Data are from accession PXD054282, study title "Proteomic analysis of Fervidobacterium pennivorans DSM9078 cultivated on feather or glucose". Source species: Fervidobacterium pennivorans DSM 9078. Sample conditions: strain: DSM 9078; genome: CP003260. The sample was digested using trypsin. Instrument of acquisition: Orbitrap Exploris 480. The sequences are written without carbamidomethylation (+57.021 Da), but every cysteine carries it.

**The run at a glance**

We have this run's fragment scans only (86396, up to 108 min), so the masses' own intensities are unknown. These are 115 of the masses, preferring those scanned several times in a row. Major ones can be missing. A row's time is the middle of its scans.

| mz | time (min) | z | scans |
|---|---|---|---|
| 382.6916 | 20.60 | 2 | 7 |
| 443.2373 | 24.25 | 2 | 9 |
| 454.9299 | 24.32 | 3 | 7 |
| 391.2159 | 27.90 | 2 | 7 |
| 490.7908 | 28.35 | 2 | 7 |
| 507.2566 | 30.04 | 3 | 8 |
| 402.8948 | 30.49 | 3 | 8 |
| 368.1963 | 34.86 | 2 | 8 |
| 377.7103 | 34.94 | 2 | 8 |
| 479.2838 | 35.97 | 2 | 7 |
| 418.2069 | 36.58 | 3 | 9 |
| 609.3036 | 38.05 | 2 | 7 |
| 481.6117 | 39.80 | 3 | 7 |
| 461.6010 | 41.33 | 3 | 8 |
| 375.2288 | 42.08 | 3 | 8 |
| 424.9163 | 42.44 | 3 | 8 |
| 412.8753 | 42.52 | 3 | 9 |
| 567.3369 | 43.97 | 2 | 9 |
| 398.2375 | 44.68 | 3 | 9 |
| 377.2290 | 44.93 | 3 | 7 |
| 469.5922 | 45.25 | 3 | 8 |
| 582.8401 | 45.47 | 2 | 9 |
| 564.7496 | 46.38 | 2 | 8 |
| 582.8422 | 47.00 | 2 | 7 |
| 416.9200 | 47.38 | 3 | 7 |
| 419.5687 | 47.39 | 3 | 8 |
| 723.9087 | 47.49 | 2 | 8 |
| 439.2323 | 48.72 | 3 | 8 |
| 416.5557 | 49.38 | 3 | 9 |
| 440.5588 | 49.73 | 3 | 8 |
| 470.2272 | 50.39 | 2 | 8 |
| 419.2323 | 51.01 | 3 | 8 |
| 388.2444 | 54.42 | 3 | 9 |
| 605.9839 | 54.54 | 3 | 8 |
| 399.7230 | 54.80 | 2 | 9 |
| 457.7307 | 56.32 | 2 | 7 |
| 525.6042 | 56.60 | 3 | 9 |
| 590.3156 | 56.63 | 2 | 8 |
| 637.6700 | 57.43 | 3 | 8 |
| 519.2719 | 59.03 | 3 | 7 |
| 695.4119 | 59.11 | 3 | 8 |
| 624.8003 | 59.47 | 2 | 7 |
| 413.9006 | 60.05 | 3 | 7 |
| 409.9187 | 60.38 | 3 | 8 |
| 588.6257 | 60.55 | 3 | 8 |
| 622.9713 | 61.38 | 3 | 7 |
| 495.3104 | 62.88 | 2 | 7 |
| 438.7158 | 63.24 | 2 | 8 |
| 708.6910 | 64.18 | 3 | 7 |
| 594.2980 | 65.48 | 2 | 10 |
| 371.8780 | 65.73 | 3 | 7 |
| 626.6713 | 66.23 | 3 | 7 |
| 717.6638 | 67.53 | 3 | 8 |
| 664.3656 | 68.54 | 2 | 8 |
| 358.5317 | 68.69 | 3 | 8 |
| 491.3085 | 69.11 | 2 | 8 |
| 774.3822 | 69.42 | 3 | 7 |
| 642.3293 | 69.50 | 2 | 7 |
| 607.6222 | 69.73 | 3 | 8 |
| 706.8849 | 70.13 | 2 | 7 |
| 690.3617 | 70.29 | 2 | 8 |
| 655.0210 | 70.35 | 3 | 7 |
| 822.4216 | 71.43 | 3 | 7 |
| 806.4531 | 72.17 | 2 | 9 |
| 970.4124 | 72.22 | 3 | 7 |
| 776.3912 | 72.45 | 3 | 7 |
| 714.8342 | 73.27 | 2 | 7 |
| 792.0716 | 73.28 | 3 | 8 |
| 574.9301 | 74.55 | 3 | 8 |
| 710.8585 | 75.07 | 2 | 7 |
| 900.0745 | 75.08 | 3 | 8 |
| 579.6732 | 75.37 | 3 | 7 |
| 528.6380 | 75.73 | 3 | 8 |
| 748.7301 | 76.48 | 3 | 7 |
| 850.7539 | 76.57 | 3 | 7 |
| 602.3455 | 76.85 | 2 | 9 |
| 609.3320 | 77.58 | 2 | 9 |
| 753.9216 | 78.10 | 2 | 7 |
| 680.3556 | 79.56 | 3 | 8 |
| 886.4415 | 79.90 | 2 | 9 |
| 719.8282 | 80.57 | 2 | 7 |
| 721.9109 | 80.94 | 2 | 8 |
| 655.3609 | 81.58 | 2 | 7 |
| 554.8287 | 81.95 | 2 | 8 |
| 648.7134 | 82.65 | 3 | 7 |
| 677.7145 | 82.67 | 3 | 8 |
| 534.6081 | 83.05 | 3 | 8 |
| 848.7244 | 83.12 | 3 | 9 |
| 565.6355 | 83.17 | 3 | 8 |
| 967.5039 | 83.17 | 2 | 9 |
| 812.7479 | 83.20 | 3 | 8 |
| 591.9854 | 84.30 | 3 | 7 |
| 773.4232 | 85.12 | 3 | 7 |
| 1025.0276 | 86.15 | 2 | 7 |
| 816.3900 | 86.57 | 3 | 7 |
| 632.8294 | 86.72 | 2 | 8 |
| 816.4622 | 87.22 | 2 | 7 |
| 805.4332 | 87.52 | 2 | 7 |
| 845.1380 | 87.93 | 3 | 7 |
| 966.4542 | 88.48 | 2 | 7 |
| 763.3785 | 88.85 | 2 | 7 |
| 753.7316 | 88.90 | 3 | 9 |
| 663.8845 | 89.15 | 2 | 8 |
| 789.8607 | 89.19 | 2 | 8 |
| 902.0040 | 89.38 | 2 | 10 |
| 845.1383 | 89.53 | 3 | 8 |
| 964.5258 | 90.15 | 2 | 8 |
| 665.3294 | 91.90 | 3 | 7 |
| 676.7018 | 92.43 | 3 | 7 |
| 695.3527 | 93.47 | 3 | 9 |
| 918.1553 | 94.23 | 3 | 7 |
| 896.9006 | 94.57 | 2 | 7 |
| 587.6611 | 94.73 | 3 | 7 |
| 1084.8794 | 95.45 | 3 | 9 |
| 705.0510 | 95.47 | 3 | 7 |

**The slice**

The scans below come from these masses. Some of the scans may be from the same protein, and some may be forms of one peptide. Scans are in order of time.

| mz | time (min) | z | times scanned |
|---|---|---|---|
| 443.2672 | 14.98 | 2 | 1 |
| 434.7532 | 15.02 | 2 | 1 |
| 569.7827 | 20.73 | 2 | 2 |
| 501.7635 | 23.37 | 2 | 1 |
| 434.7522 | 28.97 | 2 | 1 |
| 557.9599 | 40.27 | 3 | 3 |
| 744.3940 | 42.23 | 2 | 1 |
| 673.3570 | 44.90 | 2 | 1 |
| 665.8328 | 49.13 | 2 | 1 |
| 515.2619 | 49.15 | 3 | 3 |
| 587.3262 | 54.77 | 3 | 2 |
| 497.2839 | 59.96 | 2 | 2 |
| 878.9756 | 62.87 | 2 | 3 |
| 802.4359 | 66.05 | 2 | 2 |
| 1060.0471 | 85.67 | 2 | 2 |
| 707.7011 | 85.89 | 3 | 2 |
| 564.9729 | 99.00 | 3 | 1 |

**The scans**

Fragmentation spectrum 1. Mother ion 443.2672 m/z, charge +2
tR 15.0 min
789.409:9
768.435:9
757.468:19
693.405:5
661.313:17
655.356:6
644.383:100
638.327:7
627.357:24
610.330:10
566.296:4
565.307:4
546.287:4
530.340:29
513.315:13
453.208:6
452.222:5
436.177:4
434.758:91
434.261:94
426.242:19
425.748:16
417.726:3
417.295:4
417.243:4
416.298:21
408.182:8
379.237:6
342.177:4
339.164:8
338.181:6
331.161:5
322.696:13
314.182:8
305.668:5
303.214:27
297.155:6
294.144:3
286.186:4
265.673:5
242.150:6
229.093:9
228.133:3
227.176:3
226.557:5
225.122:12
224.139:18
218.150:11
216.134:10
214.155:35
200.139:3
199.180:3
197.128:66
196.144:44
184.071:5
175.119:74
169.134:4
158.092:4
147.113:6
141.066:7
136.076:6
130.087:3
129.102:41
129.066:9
Fragment annotation:
158.092: y(1)-NH3+
175.119: y(1)+
200.139: internal LN-CO
214.155: a(2)+
224.139: b(2)-H2O+
225.122: b(2)-NH3+
228.133: internal LN
229.093: internal NN
242.150: b(2)+
265.673: y(4)++
286.186: y(2)-NH3+
303.214: y(2)+
314.182: y(5)-NH3++
322.696: y(5)++
338.181: b(3)-H2O+
339.164: b(3)-NH3+
342.177: internal LNN
379.237: y(6)++
416.298: y(3)+
434.261: p-H2O++
434.758: p-NH3++
452.222: b(4)-H2O+
453.208: b(4)-NH3+
513.315: y(4)-NH3+
530.340: y(4)+
565.307: b(5)-H2O+
566.296: b(5)-NH3+
627.357: y(5)-NH3+
644.383: y(5)+
693.405: b(6)-H2O+
757.468: y(6)+
Interpretation: QLNNLKR - confident, 99%
Source protein: S-layer protein (Ferpe_1133, H9UCJ1)

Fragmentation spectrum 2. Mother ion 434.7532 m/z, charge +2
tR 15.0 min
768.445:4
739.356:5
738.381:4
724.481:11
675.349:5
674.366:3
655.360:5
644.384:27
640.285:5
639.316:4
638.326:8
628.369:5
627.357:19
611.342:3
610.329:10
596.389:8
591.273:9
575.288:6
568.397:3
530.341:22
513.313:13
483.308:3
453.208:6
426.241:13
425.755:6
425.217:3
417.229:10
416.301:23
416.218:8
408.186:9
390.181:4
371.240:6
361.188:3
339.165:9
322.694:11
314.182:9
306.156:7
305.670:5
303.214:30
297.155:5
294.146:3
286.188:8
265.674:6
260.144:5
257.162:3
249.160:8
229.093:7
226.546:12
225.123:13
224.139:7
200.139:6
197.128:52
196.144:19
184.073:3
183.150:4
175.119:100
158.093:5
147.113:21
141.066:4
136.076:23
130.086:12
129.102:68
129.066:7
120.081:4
Against scan 1, the neutral mass is about 17.03 Da lighter. Shared peaks include scan 1's y(1)+, y(2)+, y(3)+, y(4)+, y(4)++, y(5)+ and y(5)++. Shifted by that mass: scan 1's b(2)+ to 225.123.
Fragment annotation:
158.093: y(1)-NH3+
175.119: y(1)+
197.128: a(2)+
225.123: b(2)+
229.093: internal NN
257.162: y(4)-NH3++
265.674: y(4)++
286.188: y(2)-NH3+
303.214: y(2)+
314.182: y(5)-NH3++
322.694: y(5)++
339.165: b(3)+
416.301: y(3)+
425.217: a(4)+
426.241: p-NH3++
453.208: b(4)+
513.313: y(4)-NH3+
530.341: y(4)+
627.357: y(5)-NH3+
644.384: y(5)+
Interpretation: (-17.03)-QLNNLKR - confident, 99%
Source protein: S-layer protein (Ferpe_1133, H9UCJ1)

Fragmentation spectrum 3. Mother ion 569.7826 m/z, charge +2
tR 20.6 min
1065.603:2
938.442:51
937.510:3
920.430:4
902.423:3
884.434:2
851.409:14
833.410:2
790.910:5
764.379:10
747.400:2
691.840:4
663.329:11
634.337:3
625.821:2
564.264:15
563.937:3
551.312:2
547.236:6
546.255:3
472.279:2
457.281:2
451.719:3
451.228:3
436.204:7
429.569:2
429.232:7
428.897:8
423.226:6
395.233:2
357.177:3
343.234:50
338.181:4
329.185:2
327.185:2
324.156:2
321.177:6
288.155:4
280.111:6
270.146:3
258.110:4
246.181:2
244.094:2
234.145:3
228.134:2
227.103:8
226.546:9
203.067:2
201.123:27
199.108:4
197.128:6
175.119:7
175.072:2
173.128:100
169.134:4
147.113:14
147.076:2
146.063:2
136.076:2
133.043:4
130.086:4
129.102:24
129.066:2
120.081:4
Fragment annotation:
129.102: y(1)-H2O+
130.086: y(1)-NH3+
147.076: internal SS-CO
147.113: y(1)+
173.128: a(2)+
175.072: internal SS
201.123: b(2)+
203.067: internal DS
228.134: internal VQ
234.145: y(2)+
244.094: internal QD
270.146: b(3)-H2O+
288.155: b(3)+
321.177: y(3)+
329.185: internal TVQ
357.177: b(4)-H2O+
436.204: y(4)+
546.255: y(5)-H2O+
547.236: y(5)-NH3+
564.264: y(5)+
663.329: y(6)+
764.379: y(7)+
851.409: y(8)+
920.430: y(9)-H2O+
938.442: y(9)+
Interpretation: SLSSTVQDSSK - confident, 99%
Source protein: S-layer protein (Ferpe_1133, H9UCJ1)

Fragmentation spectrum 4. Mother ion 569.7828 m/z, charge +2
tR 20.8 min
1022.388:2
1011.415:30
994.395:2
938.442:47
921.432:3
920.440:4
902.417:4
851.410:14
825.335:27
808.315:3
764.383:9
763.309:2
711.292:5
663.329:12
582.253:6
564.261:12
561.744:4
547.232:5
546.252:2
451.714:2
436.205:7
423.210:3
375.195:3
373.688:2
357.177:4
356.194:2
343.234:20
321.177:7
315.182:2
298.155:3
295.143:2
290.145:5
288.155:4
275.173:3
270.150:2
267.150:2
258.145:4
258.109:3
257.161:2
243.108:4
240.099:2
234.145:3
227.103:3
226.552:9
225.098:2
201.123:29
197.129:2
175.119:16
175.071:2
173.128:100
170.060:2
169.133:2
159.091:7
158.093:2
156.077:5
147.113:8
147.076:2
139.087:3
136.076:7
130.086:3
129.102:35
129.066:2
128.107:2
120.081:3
The same precursor as scan 3 and at about the same time. The peaks in common include that scan's y(2)+, y(3)+, y(4)+, y(5)+, y(6)+, y(7)+, y(8)+ and y(9)+.
Fragment annotation:
129.102: y(1)-H2O+
130.086: y(1)-NH3+
147.076: internal SS-CO
147.113: y(1)+
173.128: a(2)+
175.071: internal SS
201.123: b(2)+
234.145: y(2)+
288.155: b(3)+
321.177: y(3)+
357.177: b(4)-H2O+
373.688: y(7)-H2O++
436.205: y(4)+
546.252: y(5)-H2O+
547.232: y(5)-NH3+
564.261: y(5)+
663.329: y(6)+
764.383: y(7)+
851.410: y(8)+
920.440: y(9)-H2O+
938.442: y(9)+
Interpretation: SLSSTVQDSSK - confident, 99%
Source protein: S-layer protein (Ferpe_1133, H9UCJ1)

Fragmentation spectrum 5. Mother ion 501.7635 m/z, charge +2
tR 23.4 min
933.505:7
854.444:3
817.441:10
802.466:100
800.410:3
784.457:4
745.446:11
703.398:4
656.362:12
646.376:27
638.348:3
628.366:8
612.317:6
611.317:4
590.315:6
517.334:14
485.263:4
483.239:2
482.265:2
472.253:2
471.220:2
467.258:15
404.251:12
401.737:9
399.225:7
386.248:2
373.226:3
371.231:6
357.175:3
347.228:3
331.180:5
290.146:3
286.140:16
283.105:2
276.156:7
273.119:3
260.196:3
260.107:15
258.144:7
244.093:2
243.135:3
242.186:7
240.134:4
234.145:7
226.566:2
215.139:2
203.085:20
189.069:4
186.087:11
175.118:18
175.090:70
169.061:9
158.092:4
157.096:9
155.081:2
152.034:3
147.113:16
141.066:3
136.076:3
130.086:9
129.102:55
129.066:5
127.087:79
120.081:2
Fragment annotation:
129.102: y(1)-H2O+
130.086: y(1)-NH3+
147.113: y(1)+
158.092: a(2)+
169.061: b(2)-NH3+
186.087: b(2)+
234.145: y(2)+
283.105: b(3)-NH3+
347.228: y(3)+
590.315: y(5)+
703.398: y(6)+
800.410: y(7)-NH3+
817.441: y(7)+
Interpretation: GQNLNELSK - probable, 90%
Source protein: S-layer protein (Ferpe_1133, H9UCJ1)

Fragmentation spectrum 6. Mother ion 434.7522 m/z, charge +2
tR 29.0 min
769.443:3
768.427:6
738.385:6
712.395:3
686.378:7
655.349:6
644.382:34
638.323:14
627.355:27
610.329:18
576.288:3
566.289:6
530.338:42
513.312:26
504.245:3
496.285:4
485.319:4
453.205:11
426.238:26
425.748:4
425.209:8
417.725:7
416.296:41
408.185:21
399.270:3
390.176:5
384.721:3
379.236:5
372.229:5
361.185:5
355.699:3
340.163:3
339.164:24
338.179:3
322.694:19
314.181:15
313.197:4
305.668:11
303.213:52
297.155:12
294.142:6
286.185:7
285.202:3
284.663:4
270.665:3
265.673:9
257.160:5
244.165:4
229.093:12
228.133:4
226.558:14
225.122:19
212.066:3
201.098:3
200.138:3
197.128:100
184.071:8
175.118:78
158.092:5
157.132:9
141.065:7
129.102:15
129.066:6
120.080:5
Same precursor as scan 2, but 14 min later. Recurring here: that scan's b(4)+, y(1)+, y(2)+, y(3)+, y(4)+, y(4)++, y(5)+ and y(5)++.
Fragment annotation:
158.092: y(1)-NH3+
175.118: y(1)+
197.128: a(2)+
200.138: internal LN-CO
201.098: internal NN-CO
225.122: b(2)+
228.133: internal LN
229.093: internal NN
257.160: y(4)-NH3++
265.673: y(4)++
285.202: y(2)-H2O+
286.185: y(2)-NH3+
303.213: y(2)+
314.181: y(5)-NH3++
322.694: y(5)++
339.164: b(3)+
379.236: y(6)++
399.270: y(3)-NH3+
416.296: y(3)+
425.209: a(4)+
425.748: p-H2O++
426.238: p-NH3++
453.205: b(4)+
513.312: y(4)-NH3+
530.338: y(4)+
566.289: b(5)+
627.355: y(5)-NH3+
644.382: y(5)+
Interpretation: (-17.03)-QLNNLKR - confident, 99%
Source protein: S-layer protein (Ferpe_1133, H9UCJ1)

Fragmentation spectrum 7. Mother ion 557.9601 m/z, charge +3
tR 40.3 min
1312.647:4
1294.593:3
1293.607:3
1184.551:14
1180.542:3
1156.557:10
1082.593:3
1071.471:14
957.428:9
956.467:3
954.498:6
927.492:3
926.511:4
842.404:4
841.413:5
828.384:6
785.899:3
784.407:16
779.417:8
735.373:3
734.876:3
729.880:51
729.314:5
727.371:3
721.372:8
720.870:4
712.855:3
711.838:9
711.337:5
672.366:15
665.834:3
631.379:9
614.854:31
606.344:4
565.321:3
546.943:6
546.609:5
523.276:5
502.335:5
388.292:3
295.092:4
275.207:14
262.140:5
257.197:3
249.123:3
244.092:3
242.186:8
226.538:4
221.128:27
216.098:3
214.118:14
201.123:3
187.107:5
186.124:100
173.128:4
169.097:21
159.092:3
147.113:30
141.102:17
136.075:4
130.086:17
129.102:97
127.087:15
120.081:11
Fragment annotation:
129.102: y(1)-H2O+
130.086: y(1)-NH3+
147.113: y(1)+
186.124: a(2)+
214.118: b(2)+
216.098: internal NE-CO
242.186: internal LK
244.092: internal NE
257.197: y(2)-H2O+
275.207: y(2)+
388.292: y(3)+
502.335: y(4)+
565.321: y(9)++
606.344: y(10)-NH3++
614.854: y(10)++
631.379: y(5)+
672.366: y(11)++
720.870: y(12)-H2O++
721.372: y(12)-NH3++
729.880: y(12)++
779.417: y(13)++
Interpretation: NVDDVRNEVENLKK - confident, 99%
Source protein: S-layer protein (Ferpe_1133, H9UCJ1)

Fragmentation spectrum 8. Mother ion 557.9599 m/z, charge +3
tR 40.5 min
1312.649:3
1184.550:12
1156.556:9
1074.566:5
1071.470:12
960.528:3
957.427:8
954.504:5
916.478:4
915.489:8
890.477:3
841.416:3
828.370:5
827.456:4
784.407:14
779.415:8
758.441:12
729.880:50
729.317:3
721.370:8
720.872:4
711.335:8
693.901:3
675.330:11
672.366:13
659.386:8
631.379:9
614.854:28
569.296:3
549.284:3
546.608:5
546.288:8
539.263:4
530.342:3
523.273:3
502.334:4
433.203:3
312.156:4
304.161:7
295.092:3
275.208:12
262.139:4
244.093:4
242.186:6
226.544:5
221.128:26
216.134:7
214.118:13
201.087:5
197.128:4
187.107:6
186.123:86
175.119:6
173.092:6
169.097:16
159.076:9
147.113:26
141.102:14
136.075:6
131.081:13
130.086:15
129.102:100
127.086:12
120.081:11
The same precursor as scan 7 and at about the same time. The peaks in common include scan 7's y(1)+, y(2)+, y(4)+, y(5)+, y(10)++, y(11)++, y(12)++ and y(13)++.
Fragment annotation:
129.102: y(1)-H2O+
130.086: y(1)-NH3+
147.113: y(1)+
186.123: a(2)+
214.118: b(2)+
275.208: y(2)+
502.334: y(4)+
614.854: y(10)++
631.379: y(5)+
672.366: y(11)++
720.872: y(12)-H2O++
721.370: y(12)-NH3++
729.880: y(12)++
779.415: y(13)++
Interpretation: NVDDVRNEVENLKK - confident, 99%
Source protein: S-layer protein (Ferpe_1133, H9UCJ1)

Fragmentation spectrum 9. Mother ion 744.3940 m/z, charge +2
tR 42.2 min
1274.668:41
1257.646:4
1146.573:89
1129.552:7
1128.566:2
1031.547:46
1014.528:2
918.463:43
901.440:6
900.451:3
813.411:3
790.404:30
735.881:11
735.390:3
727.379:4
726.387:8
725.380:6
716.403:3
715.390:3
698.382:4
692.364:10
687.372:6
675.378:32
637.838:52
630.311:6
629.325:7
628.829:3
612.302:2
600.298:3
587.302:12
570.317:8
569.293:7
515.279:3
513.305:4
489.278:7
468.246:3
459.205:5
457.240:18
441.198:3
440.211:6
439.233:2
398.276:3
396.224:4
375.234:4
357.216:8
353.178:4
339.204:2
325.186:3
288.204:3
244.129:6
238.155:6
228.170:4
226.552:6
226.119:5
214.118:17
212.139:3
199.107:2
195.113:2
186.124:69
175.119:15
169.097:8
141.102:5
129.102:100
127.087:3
Fragment annotation:
175.119: y(1)+
186.124: a(2)+
214.118: b(2)+
228.170: internal VK
244.129: internal KD
288.204: y(2)+
325.186: b(3)-NH3+
357.216: internal KDL
375.234: y(3)+
439.233: b(4)-H2O+
440.211: b(4)-NH3+
457.240: b(4)+
489.278: y(4)+
628.829: y(11)-H2O++
629.325: y(11)-NH3++
637.838: y(11)++
675.378: y(6)+
687.372: y(12)++
698.382: b(6)+
735.390: p-H2O++
735.881: p-NH3++
790.404: y(7)+
813.411: b(7)+
901.440: y(8)-NH3+
918.463: y(8)+
1014.528: y(9)-NH3+
1031.547: y(9)+
1128.566: y(10)-H2O+
1129.552: y(10)-NH3+
1146.573: y(10)+
1257.646: y(11)-NH3+
1274.668: y(11)+
Interpretation: NVKDLQDSVNSIR - confident, 99%
Source protein: S-layer protein (Ferpe_1133, H9UCJ1)

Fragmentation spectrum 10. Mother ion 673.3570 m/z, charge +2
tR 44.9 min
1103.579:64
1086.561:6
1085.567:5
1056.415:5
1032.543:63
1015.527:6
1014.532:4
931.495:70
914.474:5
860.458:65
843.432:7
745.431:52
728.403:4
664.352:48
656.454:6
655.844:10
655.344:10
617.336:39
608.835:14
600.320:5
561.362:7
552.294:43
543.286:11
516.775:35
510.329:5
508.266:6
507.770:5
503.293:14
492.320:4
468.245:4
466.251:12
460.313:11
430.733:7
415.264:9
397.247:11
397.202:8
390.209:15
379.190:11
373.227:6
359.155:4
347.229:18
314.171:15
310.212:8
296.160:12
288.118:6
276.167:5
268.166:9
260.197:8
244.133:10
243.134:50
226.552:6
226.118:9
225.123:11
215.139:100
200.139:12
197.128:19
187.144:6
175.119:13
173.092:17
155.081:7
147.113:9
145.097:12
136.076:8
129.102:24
Fragment annotation:
145.097: internal AT-CO
155.081: internal AT-H2O
173.092: internal AT
175.119: y(1)+
215.139: a(2)+
225.123: b(2)-H2O+
243.134: b(2)+
276.167: y(2)+
288.118: internal TAD
296.160: b(3)-H2O+
314.171: b(3)+
359.155: internal ATAD
390.209: y(3)+
430.733: y(7)++
466.251: y(8)++
468.245: b(5)-H2O+
503.293: y(4)+
507.770: y(9)-H2O++
508.266: y(9)-NH3++
516.775: y(9)++
543.286: y(10)-H2O++
552.294: y(10)++
608.835: y(11)++
617.336: y(5)+
664.352: p-H2O++
728.403: y(6)-NH3+
745.431: y(6)+
860.458: y(7)+
914.474: y(8)-NH3+
931.495: y(8)+
1014.532: y(9)-H2O+
1032.543: y(9)+
1085.567: y(10)-H2O+
1086.561: y(10)-NH3+
1103.579: y(10)+
Interpretation: ELATADKNINTR - confident, 99%
Source protein: S-layer protein (Ferpe_1133, H9UCJ1)

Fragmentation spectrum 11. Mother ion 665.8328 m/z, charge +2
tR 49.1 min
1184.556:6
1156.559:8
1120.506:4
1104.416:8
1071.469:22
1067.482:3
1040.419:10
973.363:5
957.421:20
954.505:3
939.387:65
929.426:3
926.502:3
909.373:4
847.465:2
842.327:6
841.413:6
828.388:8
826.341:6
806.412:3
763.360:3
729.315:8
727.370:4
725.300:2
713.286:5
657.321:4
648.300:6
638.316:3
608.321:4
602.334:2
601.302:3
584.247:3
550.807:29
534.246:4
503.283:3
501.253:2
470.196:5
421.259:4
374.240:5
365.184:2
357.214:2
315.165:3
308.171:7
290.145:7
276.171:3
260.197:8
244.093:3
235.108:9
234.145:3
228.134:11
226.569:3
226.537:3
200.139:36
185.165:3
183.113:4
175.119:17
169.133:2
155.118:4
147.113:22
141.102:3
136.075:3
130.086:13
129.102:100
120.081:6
Fragment annotation:
129.102: y(1)-H2O+
130.086: y(1)-NH3+
147.113: y(1)+
260.197: y(2)+
357.214: y(3)-NH3+
374.240: y(3)+
503.283: y(4)+
550.807: y(9)++
608.321: y(10)++
657.321: p-NH3++
729.315: b(6)+
828.388: b(7)+
929.426: a(8)+
957.421: b(8)+
1071.469: b(9)+
1156.559: a(10)+
1184.556: b(10)+
Interpretation: DDVRNEVENLK - confident, 99%
Source protein: S-layer protein (Ferpe_1133, H9UCJ1)

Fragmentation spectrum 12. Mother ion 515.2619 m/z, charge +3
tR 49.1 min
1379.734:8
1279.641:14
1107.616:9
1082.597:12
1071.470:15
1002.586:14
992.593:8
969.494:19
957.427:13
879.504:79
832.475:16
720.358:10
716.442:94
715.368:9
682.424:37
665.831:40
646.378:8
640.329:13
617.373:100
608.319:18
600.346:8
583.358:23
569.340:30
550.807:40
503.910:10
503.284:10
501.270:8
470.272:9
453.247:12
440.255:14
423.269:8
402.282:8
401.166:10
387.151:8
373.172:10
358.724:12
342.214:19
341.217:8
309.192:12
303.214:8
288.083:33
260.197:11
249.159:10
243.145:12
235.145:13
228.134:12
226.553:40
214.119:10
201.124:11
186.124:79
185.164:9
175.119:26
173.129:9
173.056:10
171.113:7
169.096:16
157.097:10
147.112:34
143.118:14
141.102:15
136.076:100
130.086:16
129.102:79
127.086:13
Relative to scan 8, the neutral mass is about 128.09 Da lighter. Recurring here: that scan's b(2)+ and y(1)+. Moved by the same mass, divided by the ion's charge: scan 8's y(5)+ to 503.284 (y(4)+ here), y(10)++ to 550.807 (y(9)++ here), y(11)++ to 608.319 (y(10)++ here), y(12)++ to 665.831 (y(11)++ here), y(13)++ to 715.368 (y(12)++ here).
Fragment annotation:
129.102: y(1)-H2O+
130.086: y(1)-NH3+
147.112: y(1)+
186.124: a(2)+
214.119: b(2)+
260.197: y(2)+
501.270: y(8)++
503.284: y(4)+
550.807: y(9)++
608.319: y(10)++
665.831: y(11)++
715.368: y(12)++
1082.597: y(9)-H2O+
Interpretation: NVDDVRNEVENLK - confident, 99%
Source protein: S-layer protein (Ferpe_1133, H9UCJ1)

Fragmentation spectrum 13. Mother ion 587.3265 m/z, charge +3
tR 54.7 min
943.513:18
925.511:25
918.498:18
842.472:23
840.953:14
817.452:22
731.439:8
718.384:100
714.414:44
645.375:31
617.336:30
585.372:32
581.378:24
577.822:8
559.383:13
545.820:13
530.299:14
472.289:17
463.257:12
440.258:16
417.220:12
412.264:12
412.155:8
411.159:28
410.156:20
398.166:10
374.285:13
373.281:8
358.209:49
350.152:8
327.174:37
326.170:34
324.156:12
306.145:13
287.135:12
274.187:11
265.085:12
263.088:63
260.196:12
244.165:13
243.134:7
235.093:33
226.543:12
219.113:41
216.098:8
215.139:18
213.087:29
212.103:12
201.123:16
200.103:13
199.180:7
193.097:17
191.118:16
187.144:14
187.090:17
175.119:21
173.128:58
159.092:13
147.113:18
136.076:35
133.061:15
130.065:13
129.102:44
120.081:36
Fragment annotation:
175.119: y(1)+
417.220: y(3)+
463.257: b(8)-H2O++
472.289: b(4)+
530.299: y(4)+
585.372: b(5)+
617.336: y(5)+
714.414: b(6)+
718.384: y(6)+
817.452: y(7)+
842.472: b(7)+
918.498: y(8)+
925.511: b(8)-H2O+
943.513: b(8)+
Interpretation: RLTTLEQTVTSLNQR - confident, 99%
Source protein: S-layer protein (Ferpe_1133, H9UCJ1)

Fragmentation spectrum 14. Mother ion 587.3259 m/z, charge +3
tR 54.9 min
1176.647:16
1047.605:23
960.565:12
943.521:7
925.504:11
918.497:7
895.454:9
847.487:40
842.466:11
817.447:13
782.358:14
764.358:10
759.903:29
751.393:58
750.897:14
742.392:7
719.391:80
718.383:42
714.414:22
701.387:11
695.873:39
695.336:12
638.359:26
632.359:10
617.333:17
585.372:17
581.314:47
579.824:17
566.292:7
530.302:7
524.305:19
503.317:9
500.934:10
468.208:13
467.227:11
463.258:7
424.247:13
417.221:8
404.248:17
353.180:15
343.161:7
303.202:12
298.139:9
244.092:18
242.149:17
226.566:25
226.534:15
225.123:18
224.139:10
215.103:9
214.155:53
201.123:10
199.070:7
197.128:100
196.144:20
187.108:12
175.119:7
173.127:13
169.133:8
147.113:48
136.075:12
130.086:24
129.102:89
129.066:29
The same precursor as scan 13 and at about the same time. Recurring here: that scan's b(8)+, y(1)+, y(3)+, y(4)+, y(5)+, y(6)+, y(7)+ and y(8)+.
Fragment annotation:
175.119: y(1)+
417.221: y(3)+
463.258: b(8)-H2O++
530.302: y(4)+
585.372: b(5)+
617.333: y(5)+
714.414: b(6)+
718.383: y(6)+
817.447: y(7)+
842.466: b(7)+
918.497: y(8)+
925.504: b(8)-H2O+
943.521: b(8)+
Interpretation: RLTTLEQTVTSLNQR - confident, 99%
Source protein: S-layer protein (Ferpe_1133, H9UCJ1)
Looks chimeric with: QIQDVESLKSEVTGVK, charge 3, m/z 587.32; its peaks: y(1)+ 147.113, b(2)+ 242.149, y(3)+ 303.202, y(4)+ 404.248, y(5)+ 503.317, y(6)+ 632.359, y(7)+ 719.391, y(8)+ 847.487, y(9)+ 960.565, y(10)+ 1047.605, y(11)+ 1176.647

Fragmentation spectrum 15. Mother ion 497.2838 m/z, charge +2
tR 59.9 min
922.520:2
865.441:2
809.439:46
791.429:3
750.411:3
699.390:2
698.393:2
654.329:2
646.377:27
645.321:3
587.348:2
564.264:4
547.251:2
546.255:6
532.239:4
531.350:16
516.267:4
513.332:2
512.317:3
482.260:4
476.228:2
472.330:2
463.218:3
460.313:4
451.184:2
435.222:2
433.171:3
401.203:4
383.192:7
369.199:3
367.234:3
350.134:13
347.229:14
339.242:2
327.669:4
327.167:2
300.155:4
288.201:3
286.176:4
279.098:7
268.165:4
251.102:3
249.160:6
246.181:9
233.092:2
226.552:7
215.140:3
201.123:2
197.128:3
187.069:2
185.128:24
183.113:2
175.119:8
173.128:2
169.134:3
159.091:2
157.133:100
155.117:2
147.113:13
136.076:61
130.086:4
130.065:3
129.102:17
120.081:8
Fragment annotation:
129.102: y(1)-H2O+
130.086: y(1)-NH3+
136.076: Imm-Y
147.113: y(1)+
157.133: a(2)+
173.128: internal TV-CO
183.113: internal TV-H2O
185.128: b(2)+
187.069: internal DA
197.128: internal LT-H2O
201.123: internal TV
215.140: internal LT
246.181: y(2)+
251.102: internal YD-CO
268.165: internal ALT-H2O
279.098: internal YD
286.176: internal ALT
300.155: internal DAL
347.229: y(3)+
350.134: internal YDA
401.203: internal DALT
435.222: a(4)+
460.313: y(4)+
463.218: b(4)+
531.350: y(5)+
646.377: y(6)+
791.429: y(7)-H2O+
809.439: y(7)+
922.520: y(8)+
Interpretation: ALYDALTVK - confident, 99%
Source protein: S-layer protein (Ferpe_1133, H9UCJ1)

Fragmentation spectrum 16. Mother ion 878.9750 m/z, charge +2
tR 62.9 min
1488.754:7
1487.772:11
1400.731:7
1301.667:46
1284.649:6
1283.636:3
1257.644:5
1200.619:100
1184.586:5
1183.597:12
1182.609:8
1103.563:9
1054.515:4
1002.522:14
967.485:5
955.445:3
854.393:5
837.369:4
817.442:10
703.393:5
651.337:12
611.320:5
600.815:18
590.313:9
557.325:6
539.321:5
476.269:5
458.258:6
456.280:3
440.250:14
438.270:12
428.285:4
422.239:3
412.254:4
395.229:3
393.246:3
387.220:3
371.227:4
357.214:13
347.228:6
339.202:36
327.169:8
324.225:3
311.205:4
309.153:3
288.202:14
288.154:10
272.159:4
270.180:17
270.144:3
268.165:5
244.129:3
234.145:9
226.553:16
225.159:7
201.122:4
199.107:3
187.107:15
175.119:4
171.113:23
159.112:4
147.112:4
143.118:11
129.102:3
Compared with scan 5, the neutral mass is about 754.42 Da heavier. The peaks in common include scan 5's y(1)+, y(2)+, y(3)+, y(5)+, y(6)+ and y(7)+.
Fragment annotation:
129.102: y(1)-H2O+
143.118: a(2)+
147.112: y(1)+
159.112: internal VS-CO
171.113: b(2)+
187.107: internal VS
199.107: internal TP
201.122: internal VT
234.145: y(2)+
270.144: internal SVT-H2O
270.180: b(3)+
288.154: internal SVT
339.202: b(4)-H2O+
347.228: y(3)+
357.214: b(4)+
387.220: internal VSVT
428.285: a(5)+
438.270: b(5)-H2O+
456.280: b(5)+
458.258: y(4)-H2O+
476.269: y(4)+
539.321: b(6)-H2O+
557.325: b(6)+
590.313: y(5)+
600.815: y(11)++
651.337: y(12)++
703.393: y(6)+
817.442: y(7)+
1002.522: y(9)+
1103.563: y(10)+
1182.609: y(11)-H2O+
1183.597: y(11)-NH3+
1200.619: y(11)+
1283.636: y(12)-H2O+
1284.649: y(12)-NH3+
1301.667: y(12)+
1400.731: y(13)+
1487.772: y(14)+
Interpretation: GLVSVTPTGQNLNELSK - confident, 99%
Source protein: S-layer protein (Ferpe_1133, H9UCJ1)

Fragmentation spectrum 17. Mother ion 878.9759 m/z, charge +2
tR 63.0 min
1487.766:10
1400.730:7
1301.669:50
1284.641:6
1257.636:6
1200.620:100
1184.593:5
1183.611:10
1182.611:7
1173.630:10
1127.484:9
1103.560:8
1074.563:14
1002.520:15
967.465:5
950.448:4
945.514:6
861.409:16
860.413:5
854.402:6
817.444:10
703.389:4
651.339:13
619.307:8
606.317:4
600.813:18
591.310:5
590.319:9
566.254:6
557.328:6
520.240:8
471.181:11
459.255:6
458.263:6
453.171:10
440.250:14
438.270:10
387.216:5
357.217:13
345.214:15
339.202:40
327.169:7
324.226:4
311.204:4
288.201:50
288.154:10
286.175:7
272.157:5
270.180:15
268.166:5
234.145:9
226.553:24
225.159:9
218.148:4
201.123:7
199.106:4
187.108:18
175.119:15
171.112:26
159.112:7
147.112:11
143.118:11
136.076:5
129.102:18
Same precursor as scan 16 and at about the same time. The peaks in common include that scan's y(9)+, y(10)+, y(11)+, y(11)++, y(12)+, y(12)++, y(13)+ and y(14)+.
Fragment annotation:
129.102: y(1)-H2O+
143.118: a(2)+
147.112: y(1)+
159.112: internal VS-CO
171.112: b(2)+
187.108: internal VS
199.106: internal TP
201.123: internal VT
234.145: y(2)+
268.166: internal VSV-H2O
270.180: b(3)+
286.175: internal VSV
288.154: internal SVT
339.202: b(4)-H2O+
357.217: b(4)+
438.270: b(5)-H2O+
458.263: y(4)-H2O+
557.328: b(6)+
590.319: y(5)+
600.813: y(11)++
651.339: y(12)++
703.389: y(6)+
817.444: y(7)+
1002.520: y(9)+
1103.560: y(10)+
1182.611: y(11)-H2O+
1183.611: y(11)-H2O+ iso1
1200.620: y(11)+
1284.641: y(12)-NH3+
1301.669: y(12)+
1400.730: y(13)+
1487.766: y(14)+
Interpretation: GLVSVTPTGQNLNELSK - confident, 99%
Source protein: S-layer protein (Ferpe_1133, H9UCJ1)

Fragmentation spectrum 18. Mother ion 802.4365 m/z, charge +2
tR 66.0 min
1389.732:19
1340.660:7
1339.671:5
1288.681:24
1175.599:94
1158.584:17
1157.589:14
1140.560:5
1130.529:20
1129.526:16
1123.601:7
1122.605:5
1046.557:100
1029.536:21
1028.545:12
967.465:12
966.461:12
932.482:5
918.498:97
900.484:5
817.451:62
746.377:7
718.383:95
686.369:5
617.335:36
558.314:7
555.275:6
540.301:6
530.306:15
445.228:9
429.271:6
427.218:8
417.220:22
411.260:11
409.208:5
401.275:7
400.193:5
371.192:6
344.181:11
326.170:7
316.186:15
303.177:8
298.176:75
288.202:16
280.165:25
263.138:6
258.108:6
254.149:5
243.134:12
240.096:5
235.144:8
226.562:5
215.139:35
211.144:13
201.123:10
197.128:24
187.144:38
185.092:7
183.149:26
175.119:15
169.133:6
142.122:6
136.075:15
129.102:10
Compared with scan 14, the neutral mass is about 156.10 Da lighter. Shared peaks include scan 14's y(1)+, y(3)+, y(4)+, y(5)+, y(6)+, y(7)+ and y(8)+. Shifted by that mass: that scan's b(5)+ to 429.271 (b(4)+ here), b(6)+ to 558.314 (b(5)+ here), b(7)+ to 686.369 (b(6)+ here).
Fragment annotation:
175.119: y(1)+
187.144: a(2)+
197.128: b(2)-H2O+
201.123: internal TV
215.139: b(2)+
240.096: internal EQ-H2O
243.134: internal LE
258.108: internal EQ
298.176: b(3)-H2O+
303.177: y(2)+
316.186: b(3)+
326.170: internal TLE-H2O
344.181: internal TLE
371.192: internal LEQ
400.193: y(3)-NH3+
401.275: a(4)+
411.260: b(4)-H2O+
417.220: y(3)+
429.271: b(4)+
445.228: internal TTLE
530.306: y(4)+
540.301: b(5)-H2O+
558.314: b(5)+
617.335: y(5)+
686.369: b(6)+
718.383: y(6)+
817.451: y(7)+
900.484: y(8)-H2O+
918.498: y(8)+
1028.545: y(9)-H2O+
1029.536: y(9)-NH3+
1046.557: y(9)+
1157.589: y(10)-H2O+
1158.584: y(10)-H2O+ iso1
1175.599: y(10)+
1288.681: y(11)+
1389.732: y(12)+
Interpretation: LTTLEQTVTSLNQR - confident, 99%
Source protein: S-layer protein (Ferpe_1133, H9UCJ1)

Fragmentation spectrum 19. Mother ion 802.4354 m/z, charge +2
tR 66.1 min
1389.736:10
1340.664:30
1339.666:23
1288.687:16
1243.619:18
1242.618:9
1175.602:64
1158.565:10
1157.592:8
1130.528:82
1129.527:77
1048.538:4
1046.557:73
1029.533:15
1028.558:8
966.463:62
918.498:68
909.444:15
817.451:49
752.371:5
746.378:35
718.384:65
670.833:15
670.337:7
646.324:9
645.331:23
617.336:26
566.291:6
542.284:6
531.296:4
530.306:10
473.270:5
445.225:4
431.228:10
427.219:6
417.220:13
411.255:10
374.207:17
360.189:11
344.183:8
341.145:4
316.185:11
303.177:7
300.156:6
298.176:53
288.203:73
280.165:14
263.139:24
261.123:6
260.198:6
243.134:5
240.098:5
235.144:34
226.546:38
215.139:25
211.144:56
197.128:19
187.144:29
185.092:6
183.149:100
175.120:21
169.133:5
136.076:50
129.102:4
The same precursor as scan 18 and at about the same time. Shared peaks include scan 18's y(5)+, y(6)+, y(7)+, y(8)+, y(9)+, y(10)+, y(11)+ and y(12)+.
Fragment annotation:
175.120: y(1)+
187.144: a(2)+
197.128: b(2)-H2O+
215.139: b(2)+
298.176: b(3)-H2O+
303.177: y(2)+
316.185: b(3)+
344.183: internal TLE
411.255: b(4)-H2O+
417.220: y(3)+
530.306: y(4)+
617.336: y(5)+
718.384: y(6)+
817.451: y(7)+
918.498: y(8)+
1029.533: y(9)-NH3+
1046.557: y(9)+
1157.592: y(10)-H2O+
1158.565: y(10)-NH3+
1175.602: y(10)+
1288.687: y(11)+
1389.736: y(12)+
Interpretation: LTTLEQTVTSLNQR - confident, 99%
Source protein: S-layer protein (Ferpe_1133, H9UCJ1)
Looks chimeric with: VYPIYGYTGGGADLR, charge 2, m/z 801.40; its peaks: b(2)+ 263.139, y(2)+ 288.203, b(3)+ 360.189, y(7)+ 645.331, y(8)+ 746.378, y(9)+ 909.444, y(10)+ 966.463, y(11)+ 1129.527, y(12)+ 1242.618, y(13)+ 1339.666

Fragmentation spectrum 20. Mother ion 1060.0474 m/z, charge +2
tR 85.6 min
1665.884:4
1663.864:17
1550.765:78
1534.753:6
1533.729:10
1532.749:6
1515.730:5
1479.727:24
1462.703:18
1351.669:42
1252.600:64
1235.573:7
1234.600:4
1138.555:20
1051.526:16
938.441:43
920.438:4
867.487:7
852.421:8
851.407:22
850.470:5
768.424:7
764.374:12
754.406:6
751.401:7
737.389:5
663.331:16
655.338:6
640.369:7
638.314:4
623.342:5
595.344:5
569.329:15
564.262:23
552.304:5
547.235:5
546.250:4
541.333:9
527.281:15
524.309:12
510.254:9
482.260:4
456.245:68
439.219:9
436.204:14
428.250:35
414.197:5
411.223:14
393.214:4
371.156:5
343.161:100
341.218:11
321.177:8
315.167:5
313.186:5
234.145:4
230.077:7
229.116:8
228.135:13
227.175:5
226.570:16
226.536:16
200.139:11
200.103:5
Compared with scan 4, the neutral mass is about 980.53 Da heavier. Shared peaks include that scan's y(2)+, y(3)+, y(4)+, y(5)+, y(6)+, y(7)+, y(8)+ and y(9)+.
Fragment annotation:
200.103: internal AQ
200.139: internal NL-CO
227.175: internal LI
228.135: internal NL
229.116: b(2)+
230.077: internal DN
234.145: y(2)+
313.186: internal IAQ
315.167: a(3)+
321.177: y(3)+
341.218: internal NLI
343.161: b(3)+
428.250: a(4)+
436.204: y(4)+
439.219: b(4)-NH3+
456.245: b(4)+
541.333: a(5)+
546.250: y(5)-H2O+
547.235: y(5)-NH3+
552.304: b(5)-NH3+
564.262: y(5)+
569.329: b(5)+
623.342: b(6)-NH3+
640.369: b(6)+
663.331: y(6)+
751.401: b(7)-NH3+
764.374: y(7)+
768.424: b(7)+
850.470: b(8)-NH3+
851.407: y(8)+
867.487: b(8)+
920.438: y(9)-H2O+
938.441: y(9)+
1051.526: y(10)+
1138.555: y(11)+
1234.600: y(12)-H2O+
1235.573: y(12)-NH3+
1252.600: y(12)+
1351.669: y(13)+
1462.703: y(14)-NH3+
1479.727: y(14)+
1532.749: y(15)-H2O+
1533.729: y(15)-NH3+
1550.765: y(15)+
1665.884: b(16)-H2O+
Interpretation: IDNLIAQVNSLSSTVQDSSK - confident, 99%
Source protein: S-layer protein (Ferpe_1133, H9UCJ1)

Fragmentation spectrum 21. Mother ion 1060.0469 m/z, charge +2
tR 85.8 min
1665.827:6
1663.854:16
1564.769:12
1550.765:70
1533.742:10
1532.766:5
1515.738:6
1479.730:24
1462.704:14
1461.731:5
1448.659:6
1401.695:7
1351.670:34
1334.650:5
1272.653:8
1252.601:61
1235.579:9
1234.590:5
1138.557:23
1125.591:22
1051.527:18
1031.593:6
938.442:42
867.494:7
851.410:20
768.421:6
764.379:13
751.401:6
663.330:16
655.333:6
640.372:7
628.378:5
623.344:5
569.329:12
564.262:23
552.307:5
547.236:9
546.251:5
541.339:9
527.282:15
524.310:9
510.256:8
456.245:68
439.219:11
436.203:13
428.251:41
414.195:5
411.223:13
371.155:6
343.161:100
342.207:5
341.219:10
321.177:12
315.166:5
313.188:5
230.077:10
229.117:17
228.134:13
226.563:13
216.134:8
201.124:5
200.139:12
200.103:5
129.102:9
Same precursor as scan 20 and at about the same time. Shared peaks include that scan's y(8)+, y(9)+, y(10)+, y(11)+, y(12)+, y(13)+, y(14)+ and y(15)+.
Fragment annotation:
129.102: y(1)-H2O+
200.103: internal AQ
200.139: internal NL-CO
201.124: a(2)+
216.134: y(2)-H2O+
228.134: internal NL
229.117: b(2)+
230.077: internal DN
313.188: internal IAQ
315.166: a(3)+
321.177: y(3)+
341.219: internal NLI
343.161: b(3)+
428.251: a(4)+
436.203: y(4)+
439.219: b(4)-NH3+
456.245: b(4)+
541.339: a(5)+
546.251: y(5)-H2O+
547.236: y(5)-NH3+
552.307: b(5)-NH3+
564.262: y(5)+
569.329: b(5)+
623.344: b(6)-NH3+
640.372: b(6)+
663.330: y(6)+
751.401: b(7)-NH3+
764.379: y(7)+
768.421: b(7)+
851.410: y(8)+
867.494: b(8)+
938.442: y(9)+
1051.527: y(10)+
1138.557: y(11)+
1234.590: y(12)-H2O+
1235.579: y(12)-NH3+
1252.601: y(12)+
1334.650: y(13)-NH3+
1351.670: y(13)+
1461.731: y(14)-H2O+
1462.704: y(14)-NH3+
1479.730: y(14)+
1532.766: y(15)-H2O+
1533.742: y(15)-NH3+
1550.765: y(15)+
1663.854: y(16)+
Interpretation: IDNLIAQVNSLSSTVQDSSK - confident, 99%
Source protein: S-layer protein (Ferpe_1133, H9UCJ1)

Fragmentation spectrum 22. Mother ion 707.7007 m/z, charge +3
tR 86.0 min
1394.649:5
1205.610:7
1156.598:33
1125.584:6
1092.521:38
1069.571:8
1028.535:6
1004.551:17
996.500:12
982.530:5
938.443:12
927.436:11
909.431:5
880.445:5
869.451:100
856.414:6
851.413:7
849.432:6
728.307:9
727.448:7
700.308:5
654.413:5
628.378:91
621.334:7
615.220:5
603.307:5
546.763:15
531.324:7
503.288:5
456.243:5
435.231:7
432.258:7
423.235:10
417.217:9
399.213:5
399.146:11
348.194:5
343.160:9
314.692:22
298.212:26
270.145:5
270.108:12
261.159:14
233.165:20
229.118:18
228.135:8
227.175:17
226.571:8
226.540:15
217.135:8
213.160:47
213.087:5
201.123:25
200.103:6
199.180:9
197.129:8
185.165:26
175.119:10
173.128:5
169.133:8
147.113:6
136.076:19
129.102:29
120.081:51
Fragment annotation:
129.102: y(1)-H2O+
147.113: y(1)+
201.123: a(2)+
229.118: b(2)+
343.160: b(3)+
456.243: b(4)+
851.413: y(8)+
880.445: y(17)-NH3++
938.443: y(9)+
Interpretation: IDNLIAQVNSLSSTVQDSSK isolated at M+2 - possible, 55% or IDNLIAQVN(+0.98)SLSSTVQDSSK isolated at M+1 - unlikely, 5%
Source protein: S-layer protein (Ferpe_1133, H9UCJ1), if the peptide is right

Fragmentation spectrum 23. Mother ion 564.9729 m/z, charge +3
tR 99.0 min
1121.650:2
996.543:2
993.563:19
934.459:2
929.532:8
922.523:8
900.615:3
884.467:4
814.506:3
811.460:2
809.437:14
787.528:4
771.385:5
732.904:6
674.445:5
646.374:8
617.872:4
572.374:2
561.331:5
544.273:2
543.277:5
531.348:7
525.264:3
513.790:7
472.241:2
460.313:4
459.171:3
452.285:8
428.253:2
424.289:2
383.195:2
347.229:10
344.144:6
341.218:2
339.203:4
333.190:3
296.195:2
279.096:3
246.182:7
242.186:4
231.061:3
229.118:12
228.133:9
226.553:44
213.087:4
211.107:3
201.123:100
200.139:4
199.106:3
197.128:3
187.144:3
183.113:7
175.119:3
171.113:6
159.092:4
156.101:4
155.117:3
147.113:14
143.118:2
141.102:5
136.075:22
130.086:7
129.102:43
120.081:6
Against scan 15, the neutral mass is about 699.34 Da heavier. Recurring here: scan 15's y(1)+, y(2)+, y(3)+, y(4)+, y(5)+, y(6)+, y(7)+ and y(8)+. Moved by the same mass: that scan's b(2)+ to 884.467 (b(8)+ here).
Fragment annotation:
129.102: y(1)-H2O+
130.086: y(1)-NH3+
136.075: Imm-Y
147.113: y(1)+
200.139: internal KA
201.123: a(2)+
211.107: b(2)-H2O+
229.118: b(2)+
231.061: internal DD
242.186: internal LK
246.182: y(2)+
279.096: internal YD
344.144: b(3)+
347.229: y(3)+
459.171: b(4)+
460.313: y(4)+
472.241: internal DDLK
531.348: y(5)+
561.331: y(10)++
617.872: y(11)++
646.374: y(6)+
732.904: y(13)++
771.385: b(7)+
809.437: y(7)+
884.467: b(8)+
922.523: y(8)+
993.563: y(9)+
1121.650: y(10)+
Interpretation: DLDDLKALYDALTVK - confident, 99%
Source protein: S-layer protein (Ferpe_1133, H9UCJ1)

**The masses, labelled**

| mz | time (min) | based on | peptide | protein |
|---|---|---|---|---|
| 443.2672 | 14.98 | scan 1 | QLNNLKR | S-layer protein (H9UCJ1) |
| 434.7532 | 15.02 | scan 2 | (-17.03)-QLNNLKR | S-layer protein (H9UCJ1) |
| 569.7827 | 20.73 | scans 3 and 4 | SLSSTVQDSSK | S-layer protein (H9UCJ1) |
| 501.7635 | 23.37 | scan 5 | GQNLNELSK | S-layer protein (H9UCJ1) |
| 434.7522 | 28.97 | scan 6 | (-17.03)-QLNNLKR | S-layer protein (H9UCJ1) |
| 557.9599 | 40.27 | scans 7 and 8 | NVDDVRNEVENLKK | S-layer protein (H9UCJ1) |
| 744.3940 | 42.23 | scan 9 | NVKDLQDSVNSIR | S-layer protein (H9UCJ1) |
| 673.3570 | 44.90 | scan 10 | ELATADKNINTR | S-layer protein (H9UCJ1) |
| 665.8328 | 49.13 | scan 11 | DDVRNEVENLK | S-layer protein (H9UCJ1) |
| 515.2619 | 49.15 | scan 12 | NVDDVRNEVENLK | S-layer protein (H9UCJ1) |
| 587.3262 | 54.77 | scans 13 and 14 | RLTTLEQTVTSLNQR | S-layer protein (H9UCJ1) |
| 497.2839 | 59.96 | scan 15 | ALYDALTVK | S-layer protein (H9UCJ1) |
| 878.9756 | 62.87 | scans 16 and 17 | GLVSVTPTGQNLNELSK | S-layer protein (H9UCJ1) |
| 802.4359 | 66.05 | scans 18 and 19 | LTTLEQTVTSLNQR | S-layer protein (H9UCJ1) |
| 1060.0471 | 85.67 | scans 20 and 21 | IDNLIAQVNSLSSTVQDSSK | S-layer protein (H9UCJ1) |
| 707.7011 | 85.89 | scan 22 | IDNLIAQVNSLSSTVQDSSK isolated at M+2 (uncertain) | S-layer protein (H9UCJ1), if the peptide is right |
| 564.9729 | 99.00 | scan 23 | DLDDLKALYDALTVK | S-layer protein (H9UCJ1) |

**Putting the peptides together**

- Scans 1, 2, 3, 4, 5, 6, 7, 8, 9, 10, 11, 12, 13, 14, 15, 16, 17, 18, 19, 20, 21 and 23: 14 peptides of S-layer protein (Ferpe_1133, H9UCJ1). These scans cover residues 118-171, 177-222 and 245-257 of its 469 residues. Scan 22 may belong here too.